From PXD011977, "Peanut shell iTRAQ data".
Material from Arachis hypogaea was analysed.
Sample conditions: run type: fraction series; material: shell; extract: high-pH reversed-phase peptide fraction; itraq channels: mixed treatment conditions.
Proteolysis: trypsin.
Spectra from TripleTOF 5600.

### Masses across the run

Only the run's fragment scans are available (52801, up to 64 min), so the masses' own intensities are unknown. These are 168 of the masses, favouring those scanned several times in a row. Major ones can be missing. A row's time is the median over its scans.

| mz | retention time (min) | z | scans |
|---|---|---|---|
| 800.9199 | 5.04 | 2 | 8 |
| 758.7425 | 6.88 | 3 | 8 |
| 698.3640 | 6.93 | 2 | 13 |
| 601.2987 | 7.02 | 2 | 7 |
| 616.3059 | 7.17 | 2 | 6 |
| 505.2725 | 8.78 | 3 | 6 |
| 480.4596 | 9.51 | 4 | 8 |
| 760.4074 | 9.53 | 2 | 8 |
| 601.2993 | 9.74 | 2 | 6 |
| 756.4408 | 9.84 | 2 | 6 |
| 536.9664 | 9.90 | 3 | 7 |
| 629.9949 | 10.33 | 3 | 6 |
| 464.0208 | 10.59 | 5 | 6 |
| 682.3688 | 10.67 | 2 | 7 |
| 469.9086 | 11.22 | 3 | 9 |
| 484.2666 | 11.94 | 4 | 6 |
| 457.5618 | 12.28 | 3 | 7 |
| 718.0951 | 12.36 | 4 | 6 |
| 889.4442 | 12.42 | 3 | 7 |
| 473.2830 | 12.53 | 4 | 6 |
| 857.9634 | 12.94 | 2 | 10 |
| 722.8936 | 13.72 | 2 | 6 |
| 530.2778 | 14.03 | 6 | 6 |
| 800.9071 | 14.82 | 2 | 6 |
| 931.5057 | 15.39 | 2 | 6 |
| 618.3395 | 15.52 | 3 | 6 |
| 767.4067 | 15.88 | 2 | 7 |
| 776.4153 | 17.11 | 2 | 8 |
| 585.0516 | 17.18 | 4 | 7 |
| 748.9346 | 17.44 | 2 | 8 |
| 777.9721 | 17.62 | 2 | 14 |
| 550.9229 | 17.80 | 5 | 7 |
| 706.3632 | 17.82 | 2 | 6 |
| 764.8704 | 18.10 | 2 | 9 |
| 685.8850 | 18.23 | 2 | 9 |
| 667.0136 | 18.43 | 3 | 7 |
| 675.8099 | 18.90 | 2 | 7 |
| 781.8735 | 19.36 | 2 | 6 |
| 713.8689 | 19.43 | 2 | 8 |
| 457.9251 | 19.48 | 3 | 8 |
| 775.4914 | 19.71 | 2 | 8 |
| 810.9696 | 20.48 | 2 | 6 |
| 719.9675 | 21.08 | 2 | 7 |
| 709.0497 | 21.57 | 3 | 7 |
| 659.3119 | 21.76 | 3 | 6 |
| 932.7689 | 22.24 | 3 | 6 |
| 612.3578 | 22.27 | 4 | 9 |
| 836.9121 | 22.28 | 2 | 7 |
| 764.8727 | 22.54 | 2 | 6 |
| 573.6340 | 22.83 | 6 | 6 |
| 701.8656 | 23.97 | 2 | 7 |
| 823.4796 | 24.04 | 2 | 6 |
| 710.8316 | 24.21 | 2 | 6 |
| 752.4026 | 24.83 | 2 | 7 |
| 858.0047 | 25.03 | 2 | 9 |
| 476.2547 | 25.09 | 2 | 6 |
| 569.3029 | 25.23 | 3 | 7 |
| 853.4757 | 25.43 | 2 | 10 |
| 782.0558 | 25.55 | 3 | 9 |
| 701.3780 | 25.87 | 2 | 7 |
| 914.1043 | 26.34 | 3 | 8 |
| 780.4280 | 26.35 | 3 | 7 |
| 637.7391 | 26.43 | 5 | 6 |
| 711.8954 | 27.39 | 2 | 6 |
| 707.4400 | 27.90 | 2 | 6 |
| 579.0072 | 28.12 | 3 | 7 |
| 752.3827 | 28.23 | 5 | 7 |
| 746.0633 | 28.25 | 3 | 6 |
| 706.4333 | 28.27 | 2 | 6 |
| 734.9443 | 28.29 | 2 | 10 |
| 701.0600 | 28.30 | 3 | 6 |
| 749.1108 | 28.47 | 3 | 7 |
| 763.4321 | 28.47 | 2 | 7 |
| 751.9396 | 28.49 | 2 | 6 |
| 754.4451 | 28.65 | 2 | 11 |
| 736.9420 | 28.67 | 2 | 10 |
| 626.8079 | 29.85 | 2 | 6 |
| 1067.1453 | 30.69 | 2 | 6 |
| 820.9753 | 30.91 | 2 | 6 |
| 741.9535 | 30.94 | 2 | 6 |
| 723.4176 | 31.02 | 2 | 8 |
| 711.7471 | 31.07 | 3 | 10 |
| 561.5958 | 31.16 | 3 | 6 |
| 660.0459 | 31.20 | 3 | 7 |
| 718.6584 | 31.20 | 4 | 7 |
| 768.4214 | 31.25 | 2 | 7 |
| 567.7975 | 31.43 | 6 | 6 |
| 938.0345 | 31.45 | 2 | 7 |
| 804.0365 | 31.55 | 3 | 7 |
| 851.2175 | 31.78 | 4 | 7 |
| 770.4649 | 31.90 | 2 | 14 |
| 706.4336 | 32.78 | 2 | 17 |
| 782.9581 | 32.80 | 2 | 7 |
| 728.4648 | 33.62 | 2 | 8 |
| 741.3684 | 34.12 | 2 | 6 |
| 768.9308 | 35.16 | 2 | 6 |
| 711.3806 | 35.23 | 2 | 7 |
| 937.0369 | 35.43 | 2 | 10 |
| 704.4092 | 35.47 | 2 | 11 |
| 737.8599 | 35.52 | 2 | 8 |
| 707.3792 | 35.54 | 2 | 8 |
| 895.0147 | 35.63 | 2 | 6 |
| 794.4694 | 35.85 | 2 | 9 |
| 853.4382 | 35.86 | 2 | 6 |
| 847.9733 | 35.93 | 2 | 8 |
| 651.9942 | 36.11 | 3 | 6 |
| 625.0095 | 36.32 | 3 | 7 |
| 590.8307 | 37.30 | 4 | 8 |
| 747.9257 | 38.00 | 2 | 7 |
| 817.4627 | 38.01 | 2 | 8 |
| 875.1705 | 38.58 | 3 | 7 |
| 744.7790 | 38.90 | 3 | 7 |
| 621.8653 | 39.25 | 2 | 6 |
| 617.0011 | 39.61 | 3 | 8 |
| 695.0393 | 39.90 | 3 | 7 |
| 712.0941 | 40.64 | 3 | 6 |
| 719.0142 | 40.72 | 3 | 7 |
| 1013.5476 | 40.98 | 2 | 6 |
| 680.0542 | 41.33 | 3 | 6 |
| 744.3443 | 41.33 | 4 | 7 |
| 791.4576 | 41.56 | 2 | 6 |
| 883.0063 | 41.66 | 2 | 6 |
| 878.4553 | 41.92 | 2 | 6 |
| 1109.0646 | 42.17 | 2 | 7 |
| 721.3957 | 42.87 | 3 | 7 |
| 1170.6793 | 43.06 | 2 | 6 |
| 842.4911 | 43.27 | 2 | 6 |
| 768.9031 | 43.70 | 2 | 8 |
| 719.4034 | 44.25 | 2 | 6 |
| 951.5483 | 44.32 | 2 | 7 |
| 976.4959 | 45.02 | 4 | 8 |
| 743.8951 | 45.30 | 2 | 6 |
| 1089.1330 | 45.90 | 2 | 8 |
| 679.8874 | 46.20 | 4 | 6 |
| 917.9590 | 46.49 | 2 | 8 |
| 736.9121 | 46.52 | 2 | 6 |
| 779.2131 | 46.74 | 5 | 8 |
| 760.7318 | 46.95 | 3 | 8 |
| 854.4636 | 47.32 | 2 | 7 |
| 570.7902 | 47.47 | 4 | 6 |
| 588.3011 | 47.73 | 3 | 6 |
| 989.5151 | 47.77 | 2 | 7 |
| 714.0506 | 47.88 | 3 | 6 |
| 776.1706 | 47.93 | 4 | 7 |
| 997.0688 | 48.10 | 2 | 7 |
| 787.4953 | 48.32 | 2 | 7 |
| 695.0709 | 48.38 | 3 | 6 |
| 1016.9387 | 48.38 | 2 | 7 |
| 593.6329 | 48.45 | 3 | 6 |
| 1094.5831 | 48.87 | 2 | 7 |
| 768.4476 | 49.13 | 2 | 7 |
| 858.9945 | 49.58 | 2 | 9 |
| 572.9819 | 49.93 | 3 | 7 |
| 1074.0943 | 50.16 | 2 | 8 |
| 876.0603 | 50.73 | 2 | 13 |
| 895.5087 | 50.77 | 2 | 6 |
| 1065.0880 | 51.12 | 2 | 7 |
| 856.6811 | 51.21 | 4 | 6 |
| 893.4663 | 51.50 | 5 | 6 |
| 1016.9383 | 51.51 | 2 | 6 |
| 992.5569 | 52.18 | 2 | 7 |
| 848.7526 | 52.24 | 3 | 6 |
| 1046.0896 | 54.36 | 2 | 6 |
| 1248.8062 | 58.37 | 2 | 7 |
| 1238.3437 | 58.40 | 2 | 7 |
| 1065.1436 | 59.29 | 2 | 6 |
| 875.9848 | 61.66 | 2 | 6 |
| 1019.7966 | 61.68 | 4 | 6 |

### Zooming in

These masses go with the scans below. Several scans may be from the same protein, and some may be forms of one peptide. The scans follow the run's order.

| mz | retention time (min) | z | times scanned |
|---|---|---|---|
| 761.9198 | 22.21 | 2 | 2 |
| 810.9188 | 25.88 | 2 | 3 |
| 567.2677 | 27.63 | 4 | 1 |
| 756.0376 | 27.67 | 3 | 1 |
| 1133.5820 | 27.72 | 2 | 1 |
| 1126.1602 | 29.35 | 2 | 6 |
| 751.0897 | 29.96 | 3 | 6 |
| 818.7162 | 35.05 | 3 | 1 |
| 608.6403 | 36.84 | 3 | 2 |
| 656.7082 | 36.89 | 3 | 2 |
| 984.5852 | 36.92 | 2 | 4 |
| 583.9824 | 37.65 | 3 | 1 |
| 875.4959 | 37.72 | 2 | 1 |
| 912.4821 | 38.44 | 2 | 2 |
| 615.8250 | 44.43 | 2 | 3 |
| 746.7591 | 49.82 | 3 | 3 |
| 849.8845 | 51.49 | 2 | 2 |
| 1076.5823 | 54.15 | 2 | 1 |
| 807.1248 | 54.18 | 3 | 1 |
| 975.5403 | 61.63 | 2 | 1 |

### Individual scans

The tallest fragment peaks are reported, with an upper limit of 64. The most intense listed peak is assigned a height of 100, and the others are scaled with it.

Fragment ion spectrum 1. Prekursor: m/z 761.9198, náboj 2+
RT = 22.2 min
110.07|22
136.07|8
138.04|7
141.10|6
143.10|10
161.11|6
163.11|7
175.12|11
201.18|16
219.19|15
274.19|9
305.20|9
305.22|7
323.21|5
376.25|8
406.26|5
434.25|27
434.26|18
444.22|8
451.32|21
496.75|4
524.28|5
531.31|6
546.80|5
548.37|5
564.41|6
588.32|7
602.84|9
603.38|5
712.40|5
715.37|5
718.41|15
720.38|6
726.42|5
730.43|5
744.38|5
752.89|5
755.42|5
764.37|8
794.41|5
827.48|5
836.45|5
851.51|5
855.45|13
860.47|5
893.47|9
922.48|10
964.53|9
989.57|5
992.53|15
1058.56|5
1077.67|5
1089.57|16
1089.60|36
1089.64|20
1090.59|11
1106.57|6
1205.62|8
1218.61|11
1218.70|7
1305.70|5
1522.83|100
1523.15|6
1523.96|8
Putative peptide: [+304.2054]-EPVYEVVEVR
Estimated probability: 0.99
Other possibilities: nothing close
Peak labels: [(136.07, "imm. Y"), (175.12, "y1"), (274.19, "y2"), (305.22, "whole tag"), (406.26, "a1"), (434.26, "b1"), (531.31, "b2"), (712.40, "y6-H2O"), (893.47, "y7"), (922.48, "b5"), (992.53, "y8"), (1089.60, "y9")]

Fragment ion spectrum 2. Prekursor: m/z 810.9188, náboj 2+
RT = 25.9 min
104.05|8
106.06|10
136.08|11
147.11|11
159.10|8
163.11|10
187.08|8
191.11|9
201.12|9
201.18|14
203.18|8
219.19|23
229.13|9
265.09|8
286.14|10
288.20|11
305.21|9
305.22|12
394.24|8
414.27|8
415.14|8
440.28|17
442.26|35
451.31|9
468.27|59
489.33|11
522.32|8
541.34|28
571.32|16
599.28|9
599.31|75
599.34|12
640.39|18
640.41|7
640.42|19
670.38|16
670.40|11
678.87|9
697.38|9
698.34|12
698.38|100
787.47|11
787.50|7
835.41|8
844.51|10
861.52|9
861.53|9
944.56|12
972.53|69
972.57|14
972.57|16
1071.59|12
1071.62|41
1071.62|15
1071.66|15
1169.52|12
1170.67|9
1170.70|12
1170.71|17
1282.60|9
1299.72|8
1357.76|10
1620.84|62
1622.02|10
Putative peptide: [+304.2054]-HVVFGQVVEGMD
Estimated probability: 0.90
Other possibilities: nothing close
Peak labels: [(104.05, "imm. M"), (265.09, "y2"), (414.27, "a1"), (541.34, "b2"), (640.41, "b3"), (670.38, "b10-NH3++"), (787.47, "b4"), (844.51, "b5"), (944.56, "a6"), (972.57, "b6"), (1071.62, "b7"), (1170.70, "b8"), (1299.72, "b9"), (1620.84, "p")]

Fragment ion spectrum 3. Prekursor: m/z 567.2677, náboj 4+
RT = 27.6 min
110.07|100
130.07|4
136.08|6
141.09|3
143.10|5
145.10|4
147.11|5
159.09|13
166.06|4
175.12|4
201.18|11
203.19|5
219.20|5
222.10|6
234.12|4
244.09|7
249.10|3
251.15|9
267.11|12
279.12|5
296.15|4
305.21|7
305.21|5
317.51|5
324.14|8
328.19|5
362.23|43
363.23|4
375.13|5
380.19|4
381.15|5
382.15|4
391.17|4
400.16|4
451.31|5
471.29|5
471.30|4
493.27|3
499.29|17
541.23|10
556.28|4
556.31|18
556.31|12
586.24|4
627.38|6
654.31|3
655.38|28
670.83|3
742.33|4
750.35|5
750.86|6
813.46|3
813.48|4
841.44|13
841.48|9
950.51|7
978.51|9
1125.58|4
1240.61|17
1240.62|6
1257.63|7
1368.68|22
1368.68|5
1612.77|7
Putative peptide: [+304.2054]-GHGVWHFDQMLLHEGGAA
Estimated probability: 0.99
Other possibilities: nothing close
Peak labels: [(110.07, "imm. H"), (159.09, "imm. W"), (296.15, "int WH-CO"), (305.21, "whole tag"), (324.14, "int WH"), (328.19, "b4++"), (362.23, "b1"), (375.13, "int DQM"), (471.30, "a2"), (499.29, "b2"), (541.23, "y6"), (556.31, "b3"), (586.24, "int WHFD"), (627.38, "a4"), (654.31, "y7"), (655.38, "b4"), (750.35, "b10++"), (813.46, "a5"), (841.48, "b5"), (950.51, "a6"), (978.51, "b6"), (1125.58, "b7"), (1240.62, "b8"), (1368.68, "b9"), (1612.77, "b11")]

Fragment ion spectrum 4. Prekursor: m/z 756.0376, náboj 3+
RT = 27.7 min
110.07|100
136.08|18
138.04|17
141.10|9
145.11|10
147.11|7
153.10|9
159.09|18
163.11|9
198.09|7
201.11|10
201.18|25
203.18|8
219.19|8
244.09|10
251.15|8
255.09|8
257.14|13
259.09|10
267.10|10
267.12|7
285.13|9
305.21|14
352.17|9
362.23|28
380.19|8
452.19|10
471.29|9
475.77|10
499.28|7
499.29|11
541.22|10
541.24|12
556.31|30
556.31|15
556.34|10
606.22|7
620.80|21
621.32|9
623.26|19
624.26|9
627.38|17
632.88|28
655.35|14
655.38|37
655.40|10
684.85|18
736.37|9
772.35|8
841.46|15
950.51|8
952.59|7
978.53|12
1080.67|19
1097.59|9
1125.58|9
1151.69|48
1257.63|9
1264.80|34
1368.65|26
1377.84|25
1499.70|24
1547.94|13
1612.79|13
The same neutral mass as scan 3, in a different charge state and at about the same time. Recurring here: scan 3's b2, b3, b4, b6, b7, b9, b11 and y6.
Putative peptide: [+304.2054]-GHGVWHFDQMLLHEGGAA
Estimated probability: 0.99
Other possibilities: nothing close
Peak labels: [(110.07, "imm. H"), (159.09, "imm. W"), (244.09, "int EGG"), (362.23, "b1"), (471.29, "a2"), (499.29, "b2"), (541.24, "y6"), (556.31, "b3"), (620.80, "b8++"), (627.38, "a4"), (655.38, "b4"), (684.85, "b9++"), (841.46, "b5"), (978.53, "b6"), (1097.59, "a7"), (1125.58, "b7"), (1368.65, "b9"), (1499.70, "b10"), (1612.79, "b11")]

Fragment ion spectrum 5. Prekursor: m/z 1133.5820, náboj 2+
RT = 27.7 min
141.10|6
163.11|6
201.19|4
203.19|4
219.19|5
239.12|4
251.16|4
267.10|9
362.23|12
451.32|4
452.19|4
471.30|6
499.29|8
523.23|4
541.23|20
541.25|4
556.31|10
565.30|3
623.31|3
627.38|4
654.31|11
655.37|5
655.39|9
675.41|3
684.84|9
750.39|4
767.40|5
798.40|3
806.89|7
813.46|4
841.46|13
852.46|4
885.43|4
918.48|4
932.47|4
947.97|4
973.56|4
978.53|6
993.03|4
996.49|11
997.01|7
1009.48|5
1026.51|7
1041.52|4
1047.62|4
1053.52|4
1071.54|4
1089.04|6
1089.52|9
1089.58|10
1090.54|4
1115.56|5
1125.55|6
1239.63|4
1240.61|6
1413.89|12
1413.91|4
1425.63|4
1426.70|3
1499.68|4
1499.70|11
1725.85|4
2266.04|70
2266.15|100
The same neutral mass as scan 4, at another charge and at about the same time. Shared peaks include that scan's b1, b2, b3, b4, b5, b6, b9++ and b10.
Putative peptide: [+304.2054]-GHGVWHFDQMLLHEGGAA
Estimated probability: 0.99
Other possibilities: nothing close
Peak labels: [(362.23, "b1"), (471.30, "a2"), (499.29, "b2"), (523.23, "y6-H2O"), (541.23, "y6"), (556.31, "b3"), (627.38, "a4"), (654.31, "y7"), (655.39, "b4"), (684.84, "b9++"), (767.40, "y8"), (798.40, "b11-NH3++"), (806.89, "b11++"), (813.46, "a5"), (841.46, "b5"), (978.53, "b6"), (996.49, "b14++"), (1009.48, "y10-NH3"), (1026.51, "y10"), (1053.52, "b16++"), (1089.04, "b17++"), (1240.61, "b8"), (1425.63, "y13"), (1499.70, "b10"), (1725.85, "b12")]

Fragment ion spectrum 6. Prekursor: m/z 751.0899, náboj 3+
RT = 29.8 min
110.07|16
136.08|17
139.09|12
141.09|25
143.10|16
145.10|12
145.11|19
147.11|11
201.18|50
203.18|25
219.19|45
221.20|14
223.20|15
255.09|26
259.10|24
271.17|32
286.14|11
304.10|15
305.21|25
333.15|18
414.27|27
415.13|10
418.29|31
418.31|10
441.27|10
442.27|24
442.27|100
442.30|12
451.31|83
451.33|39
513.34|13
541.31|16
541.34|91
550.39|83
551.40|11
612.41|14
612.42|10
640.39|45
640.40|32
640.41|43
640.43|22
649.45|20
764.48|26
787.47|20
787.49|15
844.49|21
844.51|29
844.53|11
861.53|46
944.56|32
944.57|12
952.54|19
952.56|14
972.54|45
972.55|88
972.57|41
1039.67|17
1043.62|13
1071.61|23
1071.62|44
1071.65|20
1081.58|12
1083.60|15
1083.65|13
Compared with scan 2, this peptide measures about 630.42 Da heavier. Recurring here: scan 2's b2, b3, b4, b5, b6 and b7.
Putative peptide: [+304.2054]-HVVFGQVVEGMDVVK[+304.2054]
Estimated probability: 0.99
Other possibilities: nothing close
Peak labels: [(110.07, "imm. H"), (271.17, "b2++"), (305.21, "whole tag"), (333.15, "int FGQ"), (414.27, "a1"), (442.27, "b1"), (451.31, "y1"), (513.34, "a2"), (541.34, "b2"), (550.39, "y2"), (612.41, "a3"), (640.41, "b3"), (649.45, "y3"), (764.48, "y4"), (787.47, "b4"), (844.51, "b5"), (944.56, "a6"), (952.54, "y6"), (972.55, "b6"), (1043.62, "a7"), (1071.62, "b7"), (1081.58, "y7")]

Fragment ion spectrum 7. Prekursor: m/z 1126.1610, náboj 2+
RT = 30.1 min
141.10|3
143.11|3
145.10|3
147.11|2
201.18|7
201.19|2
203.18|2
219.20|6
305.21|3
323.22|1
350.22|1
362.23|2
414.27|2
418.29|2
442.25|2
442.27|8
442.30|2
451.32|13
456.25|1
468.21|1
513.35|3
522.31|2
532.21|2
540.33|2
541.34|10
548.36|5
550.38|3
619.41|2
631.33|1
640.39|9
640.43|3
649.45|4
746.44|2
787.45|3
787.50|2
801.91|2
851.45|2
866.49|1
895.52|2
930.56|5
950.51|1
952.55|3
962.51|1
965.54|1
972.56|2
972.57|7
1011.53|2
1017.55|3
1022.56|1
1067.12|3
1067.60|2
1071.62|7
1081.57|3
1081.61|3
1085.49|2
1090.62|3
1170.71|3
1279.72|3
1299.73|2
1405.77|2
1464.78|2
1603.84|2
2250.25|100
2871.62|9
Same neutral mass as scan 6, in a different charge state and at about the same time. Recurring here: scan 6's b1, b2, b6, b7, y2, y3, y6 and y7.
Putative peptide: [+304.2054]-HVVFGQVVEGMDVVK[+304.2054]
Estimated probability: 0.99
Other possibilities: nothing close
Peak labels: [(414.27, "a1"), (442.27, "b1"), (451.32, "y1"), (456.25, "int QVVE"), (513.35, "a2"), (541.34, "b2"), (550.38, "y2"), (649.45, "y3"), (801.91, "b12++"), (851.45, "b13++"), (895.52, "y5"), (952.55, "y6"), (972.56, "b6"), (1071.62, "b7"), (1081.57, "y7"), (1170.71, "b8"), (1279.72, "y9"), (1299.73, "b9"), (1464.78, "y11")]

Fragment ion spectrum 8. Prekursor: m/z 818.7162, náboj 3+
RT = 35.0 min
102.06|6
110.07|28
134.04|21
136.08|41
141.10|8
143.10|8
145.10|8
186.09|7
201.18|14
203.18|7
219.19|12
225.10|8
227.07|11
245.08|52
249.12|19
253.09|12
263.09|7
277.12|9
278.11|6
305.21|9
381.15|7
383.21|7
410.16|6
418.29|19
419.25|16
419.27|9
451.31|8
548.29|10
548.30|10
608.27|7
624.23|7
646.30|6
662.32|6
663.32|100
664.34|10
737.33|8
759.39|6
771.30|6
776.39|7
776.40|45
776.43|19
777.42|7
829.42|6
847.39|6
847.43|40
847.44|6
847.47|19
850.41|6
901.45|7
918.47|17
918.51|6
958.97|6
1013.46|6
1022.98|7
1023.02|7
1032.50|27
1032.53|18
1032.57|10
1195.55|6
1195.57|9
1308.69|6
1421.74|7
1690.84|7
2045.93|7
Putative peptide: [+304.2054]-NEDLAANYLLDHQNEFED
Estimated probability: 0.99
Other possibilities: nothing close
Peak labels: [(102.06, "imm. E"), (110.07, "imm. H"), (134.04, "y1"), (136.08, "imm. Y"), (186.09, "int AN"), (225.10, "int DH-CO"), (245.08, "y2-H2O"), (249.12, "int EF-CO"), (253.09, "int DH"), (263.09, "y2"), (277.12, "int EF"), (305.21, "whole tag"), (381.15, "int DHQ"), (410.16, "y3"), (419.25, "b1"), (548.30, "b2"), (646.30, "b3-NH3"), (663.32, "b3"), (759.39, "b4-NH3"), (776.40, "b4"), (829.42, "b5-H2O"), (847.44, "b5"), (901.45, "b13++"), (918.47, "b6"), (1022.98, "b15++"), (1032.53, "b7"), (1195.57, "b8"), (1308.69, "b9"), (1421.74, "b10")]

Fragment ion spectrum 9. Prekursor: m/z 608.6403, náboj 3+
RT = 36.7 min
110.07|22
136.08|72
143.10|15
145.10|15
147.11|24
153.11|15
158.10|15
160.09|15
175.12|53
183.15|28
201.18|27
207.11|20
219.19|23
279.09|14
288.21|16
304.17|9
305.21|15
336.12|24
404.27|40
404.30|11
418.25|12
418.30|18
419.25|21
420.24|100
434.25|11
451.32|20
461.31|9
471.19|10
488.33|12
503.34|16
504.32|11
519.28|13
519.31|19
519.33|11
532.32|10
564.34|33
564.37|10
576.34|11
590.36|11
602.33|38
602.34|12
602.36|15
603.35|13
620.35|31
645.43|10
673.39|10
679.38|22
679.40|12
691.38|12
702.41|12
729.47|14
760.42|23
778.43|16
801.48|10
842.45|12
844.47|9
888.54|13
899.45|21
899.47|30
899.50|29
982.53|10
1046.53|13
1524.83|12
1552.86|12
Putative peptide: [+304.2054]-DVTASFGYDYILR
Estimated probability: 0.99
Other possibilities: nothing close
Peak labels: [(136.08, "imm. Y"), (175.12, "y1"), (288.21, "y2"), (420.24, "b1"), (519.31, "b2"), (564.34, "y4"), (602.34, "b3-H2O"), (620.35, "b3"), (673.39, "b4-H2O"), (679.38, "y5"), (691.38, "b4"), (760.42, "b5-H2O"), (778.43, "b5"), (842.45, "y6"), (899.47, "y7"), (982.53, "b7"), (1046.53, "y8")]

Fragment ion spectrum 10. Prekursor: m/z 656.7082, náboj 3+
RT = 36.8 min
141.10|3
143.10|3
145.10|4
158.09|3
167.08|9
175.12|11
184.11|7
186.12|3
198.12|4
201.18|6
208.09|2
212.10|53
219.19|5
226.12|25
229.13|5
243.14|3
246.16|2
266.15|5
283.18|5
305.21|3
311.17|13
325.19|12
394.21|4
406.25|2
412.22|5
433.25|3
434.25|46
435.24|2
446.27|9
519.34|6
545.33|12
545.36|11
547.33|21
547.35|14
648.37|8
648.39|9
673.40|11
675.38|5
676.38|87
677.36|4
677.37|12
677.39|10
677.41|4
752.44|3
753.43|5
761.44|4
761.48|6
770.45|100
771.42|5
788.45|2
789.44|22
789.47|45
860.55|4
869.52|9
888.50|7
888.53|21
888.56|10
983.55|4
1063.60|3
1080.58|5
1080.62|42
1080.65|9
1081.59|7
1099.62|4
Putative peptide: [+304.2054]-ELELVPNVPQVSLAR
Estimated probability: 0.99
Other possibilities: nothing close
Peak labels: [(158.09, "y1-NH3"), (175.12, "y1"), (184.11, "int PN-CO"), (212.10, "int PN"), (226.12, "int PQ"), (229.13, "y2-NH3"), (246.16, "y2"), (311.17, "int VPN"), (325.19, "int VPQ"), (412.22, "int PQVS"), (434.25, "b1"), (446.27, "y4"), (519.34, "a2"), (545.33, "y5"), (547.33, "b2"), (648.39, "a3"), (673.40, "y6"), (676.38, "b3"), (752.44, "y7-H2O"), (753.43, "y7-NH3"), (770.45, "y7"), (789.47, "b4"), (869.52, "y8"), (888.53, "b5"), (983.55, "y9"), (1063.60, "y10-NH3"), (1080.62, "y10"), (1099.62, "b7")]

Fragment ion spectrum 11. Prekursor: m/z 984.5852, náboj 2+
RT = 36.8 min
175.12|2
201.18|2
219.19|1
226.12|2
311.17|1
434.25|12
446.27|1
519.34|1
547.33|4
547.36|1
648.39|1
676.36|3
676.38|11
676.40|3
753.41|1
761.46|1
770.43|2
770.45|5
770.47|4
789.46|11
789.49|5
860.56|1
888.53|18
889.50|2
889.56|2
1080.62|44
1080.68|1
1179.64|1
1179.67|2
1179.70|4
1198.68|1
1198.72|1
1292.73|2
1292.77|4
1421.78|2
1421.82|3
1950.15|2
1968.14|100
Same neutral mass as scan 10, in a different charge state and at about the same time. Shared peaks include that scan's b2, b3, b4, b5, y1, y4, y7 and y10.
Putative peptide: [+304.2054]-ELELVPNVPQVSLAR
Estimated probability: 0.99
Other possibilities: nothing close
Peak labels: [(175.12, "y1"), (226.12, "int PQ"), (434.25, "b1"), (446.27, "y4"), (519.34, "a2"), (547.33, "b2"), (648.39, "a3"), (676.38, "b3"), (753.41, "y7-NH3"), (770.45, "y7"), (789.46, "b4"), (888.53, "b5"), (1080.62, "y10"), (1179.70, "y11"), (1198.72, "b8"), (1292.77, "y12"), (1421.82, "y13"), (1968.14, "p")]

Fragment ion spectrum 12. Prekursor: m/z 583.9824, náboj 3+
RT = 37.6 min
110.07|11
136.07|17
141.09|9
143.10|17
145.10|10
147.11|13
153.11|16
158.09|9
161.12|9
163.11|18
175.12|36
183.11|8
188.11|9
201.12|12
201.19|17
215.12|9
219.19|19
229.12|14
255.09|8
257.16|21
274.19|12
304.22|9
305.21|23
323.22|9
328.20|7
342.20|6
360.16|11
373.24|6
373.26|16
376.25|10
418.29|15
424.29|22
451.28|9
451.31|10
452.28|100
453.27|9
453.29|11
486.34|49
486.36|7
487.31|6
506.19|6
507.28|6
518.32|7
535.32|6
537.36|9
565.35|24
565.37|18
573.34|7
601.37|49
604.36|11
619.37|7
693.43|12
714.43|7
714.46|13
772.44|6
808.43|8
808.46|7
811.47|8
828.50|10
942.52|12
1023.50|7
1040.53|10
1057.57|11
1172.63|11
Putative peptide: [+304.2054]-FLQDNNLDLVVR
Estimated probability: 0.99
Other possibilities: nothing close
Peak labels: [(158.09, "y1-NH3"), (175.12, "y1"), (201.12, "int LD-CO"), (229.12, "int LD"), (257.16, "y2-NH3"), (274.19, "y2"), (305.21, "whole tag"), (373.26, "y3"), (424.29, "a1"), (452.28, "b1"), (486.34, "y4"), (537.36, "a2"), (565.37, "b2"), (601.37, "y5"), (693.43, "b3"), (714.46, "y6"), (808.46, "b4"), (811.47, "y7-NH3"), (828.50, "y7"), (942.52, "y8"), (1040.53, "y9-NH3"), (1057.57, "y9")]

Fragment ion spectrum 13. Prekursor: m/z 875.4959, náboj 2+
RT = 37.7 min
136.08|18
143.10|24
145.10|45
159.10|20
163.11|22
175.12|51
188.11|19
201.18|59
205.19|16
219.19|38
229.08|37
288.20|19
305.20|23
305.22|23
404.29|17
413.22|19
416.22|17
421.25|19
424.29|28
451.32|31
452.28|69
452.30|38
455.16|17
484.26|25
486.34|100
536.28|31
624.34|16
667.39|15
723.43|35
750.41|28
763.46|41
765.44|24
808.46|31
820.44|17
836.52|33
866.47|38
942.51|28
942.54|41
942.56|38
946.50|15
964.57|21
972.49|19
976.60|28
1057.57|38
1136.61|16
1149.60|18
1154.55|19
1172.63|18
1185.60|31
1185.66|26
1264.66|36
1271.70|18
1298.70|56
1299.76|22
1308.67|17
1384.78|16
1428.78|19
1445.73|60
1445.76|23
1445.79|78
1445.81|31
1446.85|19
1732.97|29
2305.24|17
The same neutral mass as scan 12, in a different charge state and at about the same time. Shared peaks include scan 12's b1, b4, y1, y4, y8 and y9.
Putative peptide: [+304.2054]-FLQDNNLDLVVR
Estimated probability: 0.99
Other possibilities: nothing close
Peak labels: [(175.12, "y1"), (424.29, "a1"), (452.28, "b1"), (486.34, "y4"), (808.46, "b4"), (942.54, "y8"), (1057.57, "y9"), (1149.60, "b7"), (1185.60, "y10"), (1264.66, "b8"), (1298.70, "y11")]

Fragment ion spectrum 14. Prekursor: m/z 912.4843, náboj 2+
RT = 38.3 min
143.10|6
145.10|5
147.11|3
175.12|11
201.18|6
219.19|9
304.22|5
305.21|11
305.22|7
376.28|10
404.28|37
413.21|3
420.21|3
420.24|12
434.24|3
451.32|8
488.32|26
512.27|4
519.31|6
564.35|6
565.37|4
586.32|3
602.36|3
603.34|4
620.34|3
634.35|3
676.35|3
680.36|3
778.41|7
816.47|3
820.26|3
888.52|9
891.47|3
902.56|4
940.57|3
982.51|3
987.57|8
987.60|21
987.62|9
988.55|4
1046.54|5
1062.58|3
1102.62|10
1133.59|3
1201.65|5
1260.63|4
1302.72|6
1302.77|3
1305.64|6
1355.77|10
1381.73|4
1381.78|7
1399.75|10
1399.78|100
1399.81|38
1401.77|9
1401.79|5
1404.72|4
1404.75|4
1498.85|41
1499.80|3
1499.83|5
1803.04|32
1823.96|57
Same neutral mass as scan 9, in a different charge state, but 2 min later. The peaks in common include scan 9's b1, b2, b5, b7, y1, y4 and y8.
Putative peptide: [+304.2054]-DVTASFGYDYILR
Estimated probability: 0.90
Other possibilities: nothing close
Peak labels: [(175.12, "y1"), (413.21, "y6-NH3++"), (420.24, "b1"), (519.31, "b2"), (564.35, "y4"), (778.41, "b5"), (982.51, "b7"), (1046.54, "y8"), (1260.63, "b9"), (1305.64, "y11"), (1404.72, "y12"), (1823.96, "p")]

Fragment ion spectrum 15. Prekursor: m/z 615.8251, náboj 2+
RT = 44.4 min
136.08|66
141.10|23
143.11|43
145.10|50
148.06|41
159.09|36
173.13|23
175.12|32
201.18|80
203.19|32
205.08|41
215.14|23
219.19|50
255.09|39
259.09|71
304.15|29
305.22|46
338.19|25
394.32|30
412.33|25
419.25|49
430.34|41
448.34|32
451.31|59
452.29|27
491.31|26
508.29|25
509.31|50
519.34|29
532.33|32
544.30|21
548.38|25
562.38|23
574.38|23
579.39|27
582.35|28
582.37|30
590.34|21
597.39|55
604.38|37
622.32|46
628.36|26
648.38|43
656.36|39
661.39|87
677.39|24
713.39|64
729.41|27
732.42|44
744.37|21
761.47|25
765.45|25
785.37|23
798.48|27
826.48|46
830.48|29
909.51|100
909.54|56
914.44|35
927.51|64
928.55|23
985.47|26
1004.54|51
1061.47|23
Putative peptide: [+304.2054]-FGFGLTVGE
Estimated probability: 0.99
Other possibilities: nothing close
Peak labels: [(148.06, "y1"), (205.08, "y2"), (304.15, "y3"), (452.29, "b1"), (509.31, "b2"), (628.36, "a3"), (656.36, "b3"), (713.39, "b4"), (798.48, "a5"), (826.48, "b5"), (909.51, "b6-H2O"), (927.51, "b6")]

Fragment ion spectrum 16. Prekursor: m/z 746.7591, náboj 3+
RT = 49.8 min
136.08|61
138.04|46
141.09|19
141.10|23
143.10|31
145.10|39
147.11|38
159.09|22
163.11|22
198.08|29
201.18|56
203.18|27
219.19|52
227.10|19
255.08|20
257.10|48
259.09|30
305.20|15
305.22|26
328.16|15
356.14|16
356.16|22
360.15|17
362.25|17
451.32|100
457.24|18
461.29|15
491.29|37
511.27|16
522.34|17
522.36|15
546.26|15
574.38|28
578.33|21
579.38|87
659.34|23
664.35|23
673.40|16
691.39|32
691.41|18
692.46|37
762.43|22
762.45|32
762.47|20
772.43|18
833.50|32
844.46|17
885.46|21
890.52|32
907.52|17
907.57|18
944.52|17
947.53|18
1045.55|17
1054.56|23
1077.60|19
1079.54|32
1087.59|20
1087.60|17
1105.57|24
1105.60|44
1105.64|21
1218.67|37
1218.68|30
Putative peptide: [+304.2054]-WSIAAGTNLLSQLGAK[+304.2054]
Estimated probability: 0.99
Other possibilities: nothing close
Peak labels: [(159.09, "imm. W"), (451.32, "y1"), (491.29, "b1"), (522.36, "y2"), (578.33, "b2"), (579.38, "y3"), (673.40, "b3-H2O"), (691.41, "b3"), (692.46, "y4"), (762.45, "b4"), (890.52, "b6"), (1077.60, "a8"), (1087.59, "b8-H2O"), (1105.60, "b8"), (1218.68, "b9")]

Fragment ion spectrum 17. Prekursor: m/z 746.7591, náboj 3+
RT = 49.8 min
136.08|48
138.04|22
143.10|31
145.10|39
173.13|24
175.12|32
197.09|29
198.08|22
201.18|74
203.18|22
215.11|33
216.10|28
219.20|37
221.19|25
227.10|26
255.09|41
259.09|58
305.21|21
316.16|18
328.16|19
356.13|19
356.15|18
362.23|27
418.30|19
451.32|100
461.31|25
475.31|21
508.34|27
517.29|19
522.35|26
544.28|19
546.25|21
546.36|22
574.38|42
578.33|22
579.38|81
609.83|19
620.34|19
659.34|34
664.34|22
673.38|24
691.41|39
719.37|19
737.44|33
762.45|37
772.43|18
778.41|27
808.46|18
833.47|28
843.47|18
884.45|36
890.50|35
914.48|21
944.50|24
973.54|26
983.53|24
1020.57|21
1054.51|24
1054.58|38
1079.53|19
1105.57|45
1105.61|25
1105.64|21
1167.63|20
Same precursor as scan 16 and at about the same time. The peaks in common include that scan's b2, b3, b4, b6, b8, y1 and y3.
Putative peptide: [+304.2054]-WSIAAGTNLLSQLGAK[+304.2054]
Estimated probability: 0.99
Other possibilities: nothing close
Peak labels: [(451.32, "y1"), (522.35, "y2"), (578.33, "b2"), (579.38, "y3"), (673.38, "b3-H2O"), (691.41, "b3"), (762.45, "b4"), (833.47, "b5"), (890.50, "b6"), (973.54, "b7-H2O"), (1105.61, "b8")]

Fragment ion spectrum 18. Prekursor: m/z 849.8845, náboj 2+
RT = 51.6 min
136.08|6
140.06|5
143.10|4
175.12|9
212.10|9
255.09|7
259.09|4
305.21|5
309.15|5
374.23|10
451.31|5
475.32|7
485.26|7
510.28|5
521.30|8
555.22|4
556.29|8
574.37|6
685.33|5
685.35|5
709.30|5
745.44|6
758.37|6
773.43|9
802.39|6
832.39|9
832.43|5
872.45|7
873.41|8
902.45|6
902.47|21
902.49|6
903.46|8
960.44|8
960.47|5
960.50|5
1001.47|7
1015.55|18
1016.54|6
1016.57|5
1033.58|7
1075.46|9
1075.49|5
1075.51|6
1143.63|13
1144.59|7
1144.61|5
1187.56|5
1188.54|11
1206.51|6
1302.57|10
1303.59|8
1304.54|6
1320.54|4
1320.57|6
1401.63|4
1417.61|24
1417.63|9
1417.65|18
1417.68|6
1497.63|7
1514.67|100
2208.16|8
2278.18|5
Putative peptide: [+42.0106]-AAPPNMDQFEAYFR
Estimated probability: 0.99
Other possibilities: nothing close
Peak labels: [(136.08, "imm. Y"), (175.12, "y1"), (309.15, "int PPN"), (485.26, "y3"), (555.22, "int PPNMD"), (556.29, "y4"), (685.33, "y5"), (709.30, "y11++"), (832.39, "y6"), (960.47, "y7"), (1075.49, "y8"), (1188.54, "y9-H2O"), (1206.51, "y9"), (1302.57, "y10-H2O"), (1320.57, "y10"), (1417.63, "y11"), (1497.63, "y12-NH3"), (1514.67, "y12")]

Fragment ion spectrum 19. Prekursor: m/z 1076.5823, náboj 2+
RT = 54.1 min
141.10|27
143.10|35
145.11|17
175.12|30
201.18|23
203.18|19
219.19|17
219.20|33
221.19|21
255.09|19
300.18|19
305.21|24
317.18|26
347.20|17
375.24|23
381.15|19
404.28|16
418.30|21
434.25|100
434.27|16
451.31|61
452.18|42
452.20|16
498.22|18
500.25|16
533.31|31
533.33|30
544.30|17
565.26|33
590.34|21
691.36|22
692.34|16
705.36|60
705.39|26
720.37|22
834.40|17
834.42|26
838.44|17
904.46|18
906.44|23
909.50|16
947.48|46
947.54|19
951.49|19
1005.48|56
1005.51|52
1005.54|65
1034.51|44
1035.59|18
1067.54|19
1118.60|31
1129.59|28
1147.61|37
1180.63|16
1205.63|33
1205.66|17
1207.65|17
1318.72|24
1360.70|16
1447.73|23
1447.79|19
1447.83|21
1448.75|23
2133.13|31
Putative peptide: [+304.2054]-EVGDEISIPAFWESIR
Estimated probability: 0.99
Other possibilities: nothing close
Peak labels: [(175.12, "y1"), (305.21, "whole tag"), (375.24, "y3"), (434.25, "b1"), (533.33, "b2"), (590.34, "b3"), (705.36, "b4"), (834.42, "b5"), (1005.51, "y8"), (1118.60, "y9"), (1129.59, "b8-H2O"), (1147.61, "b8"), (1205.63, "y10"), (1318.72, "y11"), (1447.73, "y12")]

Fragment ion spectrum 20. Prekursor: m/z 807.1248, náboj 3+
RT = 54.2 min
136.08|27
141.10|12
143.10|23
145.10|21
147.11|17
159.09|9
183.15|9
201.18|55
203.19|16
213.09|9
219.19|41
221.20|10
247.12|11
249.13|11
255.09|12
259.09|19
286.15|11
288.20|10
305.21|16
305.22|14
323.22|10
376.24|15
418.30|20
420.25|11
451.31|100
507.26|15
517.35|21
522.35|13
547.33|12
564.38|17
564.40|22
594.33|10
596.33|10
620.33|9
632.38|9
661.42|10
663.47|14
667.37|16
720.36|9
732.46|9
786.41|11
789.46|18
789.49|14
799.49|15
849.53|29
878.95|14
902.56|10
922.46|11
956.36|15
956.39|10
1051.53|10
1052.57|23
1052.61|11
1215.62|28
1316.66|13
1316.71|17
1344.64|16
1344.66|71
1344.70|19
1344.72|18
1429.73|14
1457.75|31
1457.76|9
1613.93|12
Putative peptide: [+304.2054]-SDREFLYEILGEVIK[+304.2054]
Estimated probability: 0.99
Other possibilities: nothing close
Peak labels: [(136.08, "imm. Y"), (451.31, "y1"), (507.26, "b2"), (564.40, "y2"), (663.47, "y3"), (720.36, "b9-H2O++"), (849.53, "y5"), (878.95, "b12++"), (922.46, "b5-NH3"), (1052.57, "b6"), (1215.62, "b7"), (1316.66, "a8"), (1344.66, "b8"), (1457.76, "b9")]

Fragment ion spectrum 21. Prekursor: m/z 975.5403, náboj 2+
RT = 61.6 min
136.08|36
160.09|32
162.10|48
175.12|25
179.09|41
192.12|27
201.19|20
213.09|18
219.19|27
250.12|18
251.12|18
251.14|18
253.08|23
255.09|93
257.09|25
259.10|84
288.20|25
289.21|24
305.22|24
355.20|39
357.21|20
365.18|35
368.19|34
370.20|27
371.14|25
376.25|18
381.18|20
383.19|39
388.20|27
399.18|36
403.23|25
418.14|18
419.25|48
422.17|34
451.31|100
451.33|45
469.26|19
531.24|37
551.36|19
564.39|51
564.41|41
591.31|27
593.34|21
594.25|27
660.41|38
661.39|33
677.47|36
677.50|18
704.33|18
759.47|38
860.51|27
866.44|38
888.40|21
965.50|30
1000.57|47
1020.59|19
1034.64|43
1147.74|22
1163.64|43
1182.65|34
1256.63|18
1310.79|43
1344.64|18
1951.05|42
Putative peptide: unidentified

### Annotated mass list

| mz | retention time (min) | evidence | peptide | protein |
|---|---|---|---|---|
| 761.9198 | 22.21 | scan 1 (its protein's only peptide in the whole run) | [+304.2054]-EPVYEVVEVR | Magnesium transporter (A0A445BW74) (rests on one peptide) |
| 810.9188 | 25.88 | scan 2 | [+304.2054]-HVVFGQVVEGMD | Peptidyl-prolyl cis-trans isomerase (A0A0A6ZDN9) |
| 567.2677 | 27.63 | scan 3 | [+304.2054]-GHGVWHFDQMLLHEGGAA | Ferritin (A0A444YDN1) |
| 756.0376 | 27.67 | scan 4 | [+304.2054]-GHGVWHFDQMLLHEGGAA | Ferritin (A0A444YDN1) |
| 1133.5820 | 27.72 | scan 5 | [+304.2054]-GHGVWHFDQMLLHEGGAA | Ferritin (A0A444YDN1) |
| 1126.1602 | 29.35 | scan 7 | [+304.2054]-HVVFGQVVEGMDVVK[+304.2054] | Peptidyl-prolyl cis-trans isomerase (A0A0A6ZDN9) |
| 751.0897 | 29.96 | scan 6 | [+304.2054]-HVVFGQVVEGMDVVK[+304.2054] | Peptidyl-prolyl cis-trans isomerase (A0A0A6ZDN9) |
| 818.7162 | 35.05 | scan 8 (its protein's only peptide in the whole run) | [+304.2054]-NEDLAANYLLDHQNEFED | DNA repair protein RAD23 (A0A445D9W3) (rests on one peptide) |
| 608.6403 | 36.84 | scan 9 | [+304.2054]-DVTASFGYDYILR | Mitochondrial import receptor subunit TOM40-1 (A0A444ZU48) |
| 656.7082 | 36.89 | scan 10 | [+304.2054]-ELELVPNVPQVSLAR | Ferritin (A0A444YDN1) |
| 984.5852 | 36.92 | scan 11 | [+304.2054]-ELELVPNVPQVSLAR | Ferritin (A0A444YDN1) |
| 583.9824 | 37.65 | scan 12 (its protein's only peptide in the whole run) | [+304.2054]-FLQDNNLDLVVR | Serine/threonine-protein phosphatase 5 (A0A444YEY2) (rests on one peptide) |
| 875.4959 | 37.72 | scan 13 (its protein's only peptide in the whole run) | [+304.2054]-FLQDNNLDLVVR | Serine/threonine-protein phosphatase 5 (A0A444YEY2) (rests on one peptide) |
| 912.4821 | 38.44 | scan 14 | [+304.2054]-DVTASFGYDYILR | Mitochondrial import receptor subunit TOM40-1 (A0A444ZU48) |
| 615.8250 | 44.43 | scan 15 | [+304.2054]-FGFGLTVGE | Mitochondrial import receptor subunit TOM40-1 (A0A444ZU48) |
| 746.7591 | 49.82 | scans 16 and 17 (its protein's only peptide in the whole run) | [+304.2054]-WSIAAGTNLLSQLGAK[+304.2054] | Protein NLRC3 (A0A444Z6G1) (rests on one peptide) |
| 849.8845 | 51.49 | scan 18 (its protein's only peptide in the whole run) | [+42.0106]-AAPPNMDQFEAYFR | Uncharacterized protein (A0A445BRQ3) (rests on one peptide) |
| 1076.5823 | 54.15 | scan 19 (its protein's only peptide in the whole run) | [+304.2054]-EVGDEISIPAFWESIR | Uncharacterized protein (A0A444ZVZ3) (rests on one peptide) |
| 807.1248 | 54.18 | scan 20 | [+304.2054]-SDREFLYEILGEVIK[+304.2054] | 2-isopropylmalate synthase (A0A445BDM9) |
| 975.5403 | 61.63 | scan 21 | not assigned | - |

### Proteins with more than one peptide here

- Scans 2, 6 and 7: 2 peptides of Peptidyl-prolyl cis-trans isomerase (Ahy_A03g016268, A0A0A6ZDN9). These scans cover residues 133-147 of its 172 residues.
- Scans 3, 4, 5, 10 and 11: 2 peptides of Ferritin (Ahy_B07g088053, A0A444YDN1). These scans cover residues 75-89 and 245-262 of its 262 residues.
- Scans 9, 14 and 15: 2 peptides of Mitochondrial import receptor subunit TOM40-1 (Ahy_B03g062440, A0A444ZU48). These scans cover residues 239-251 and 294-302 of its 302 residues.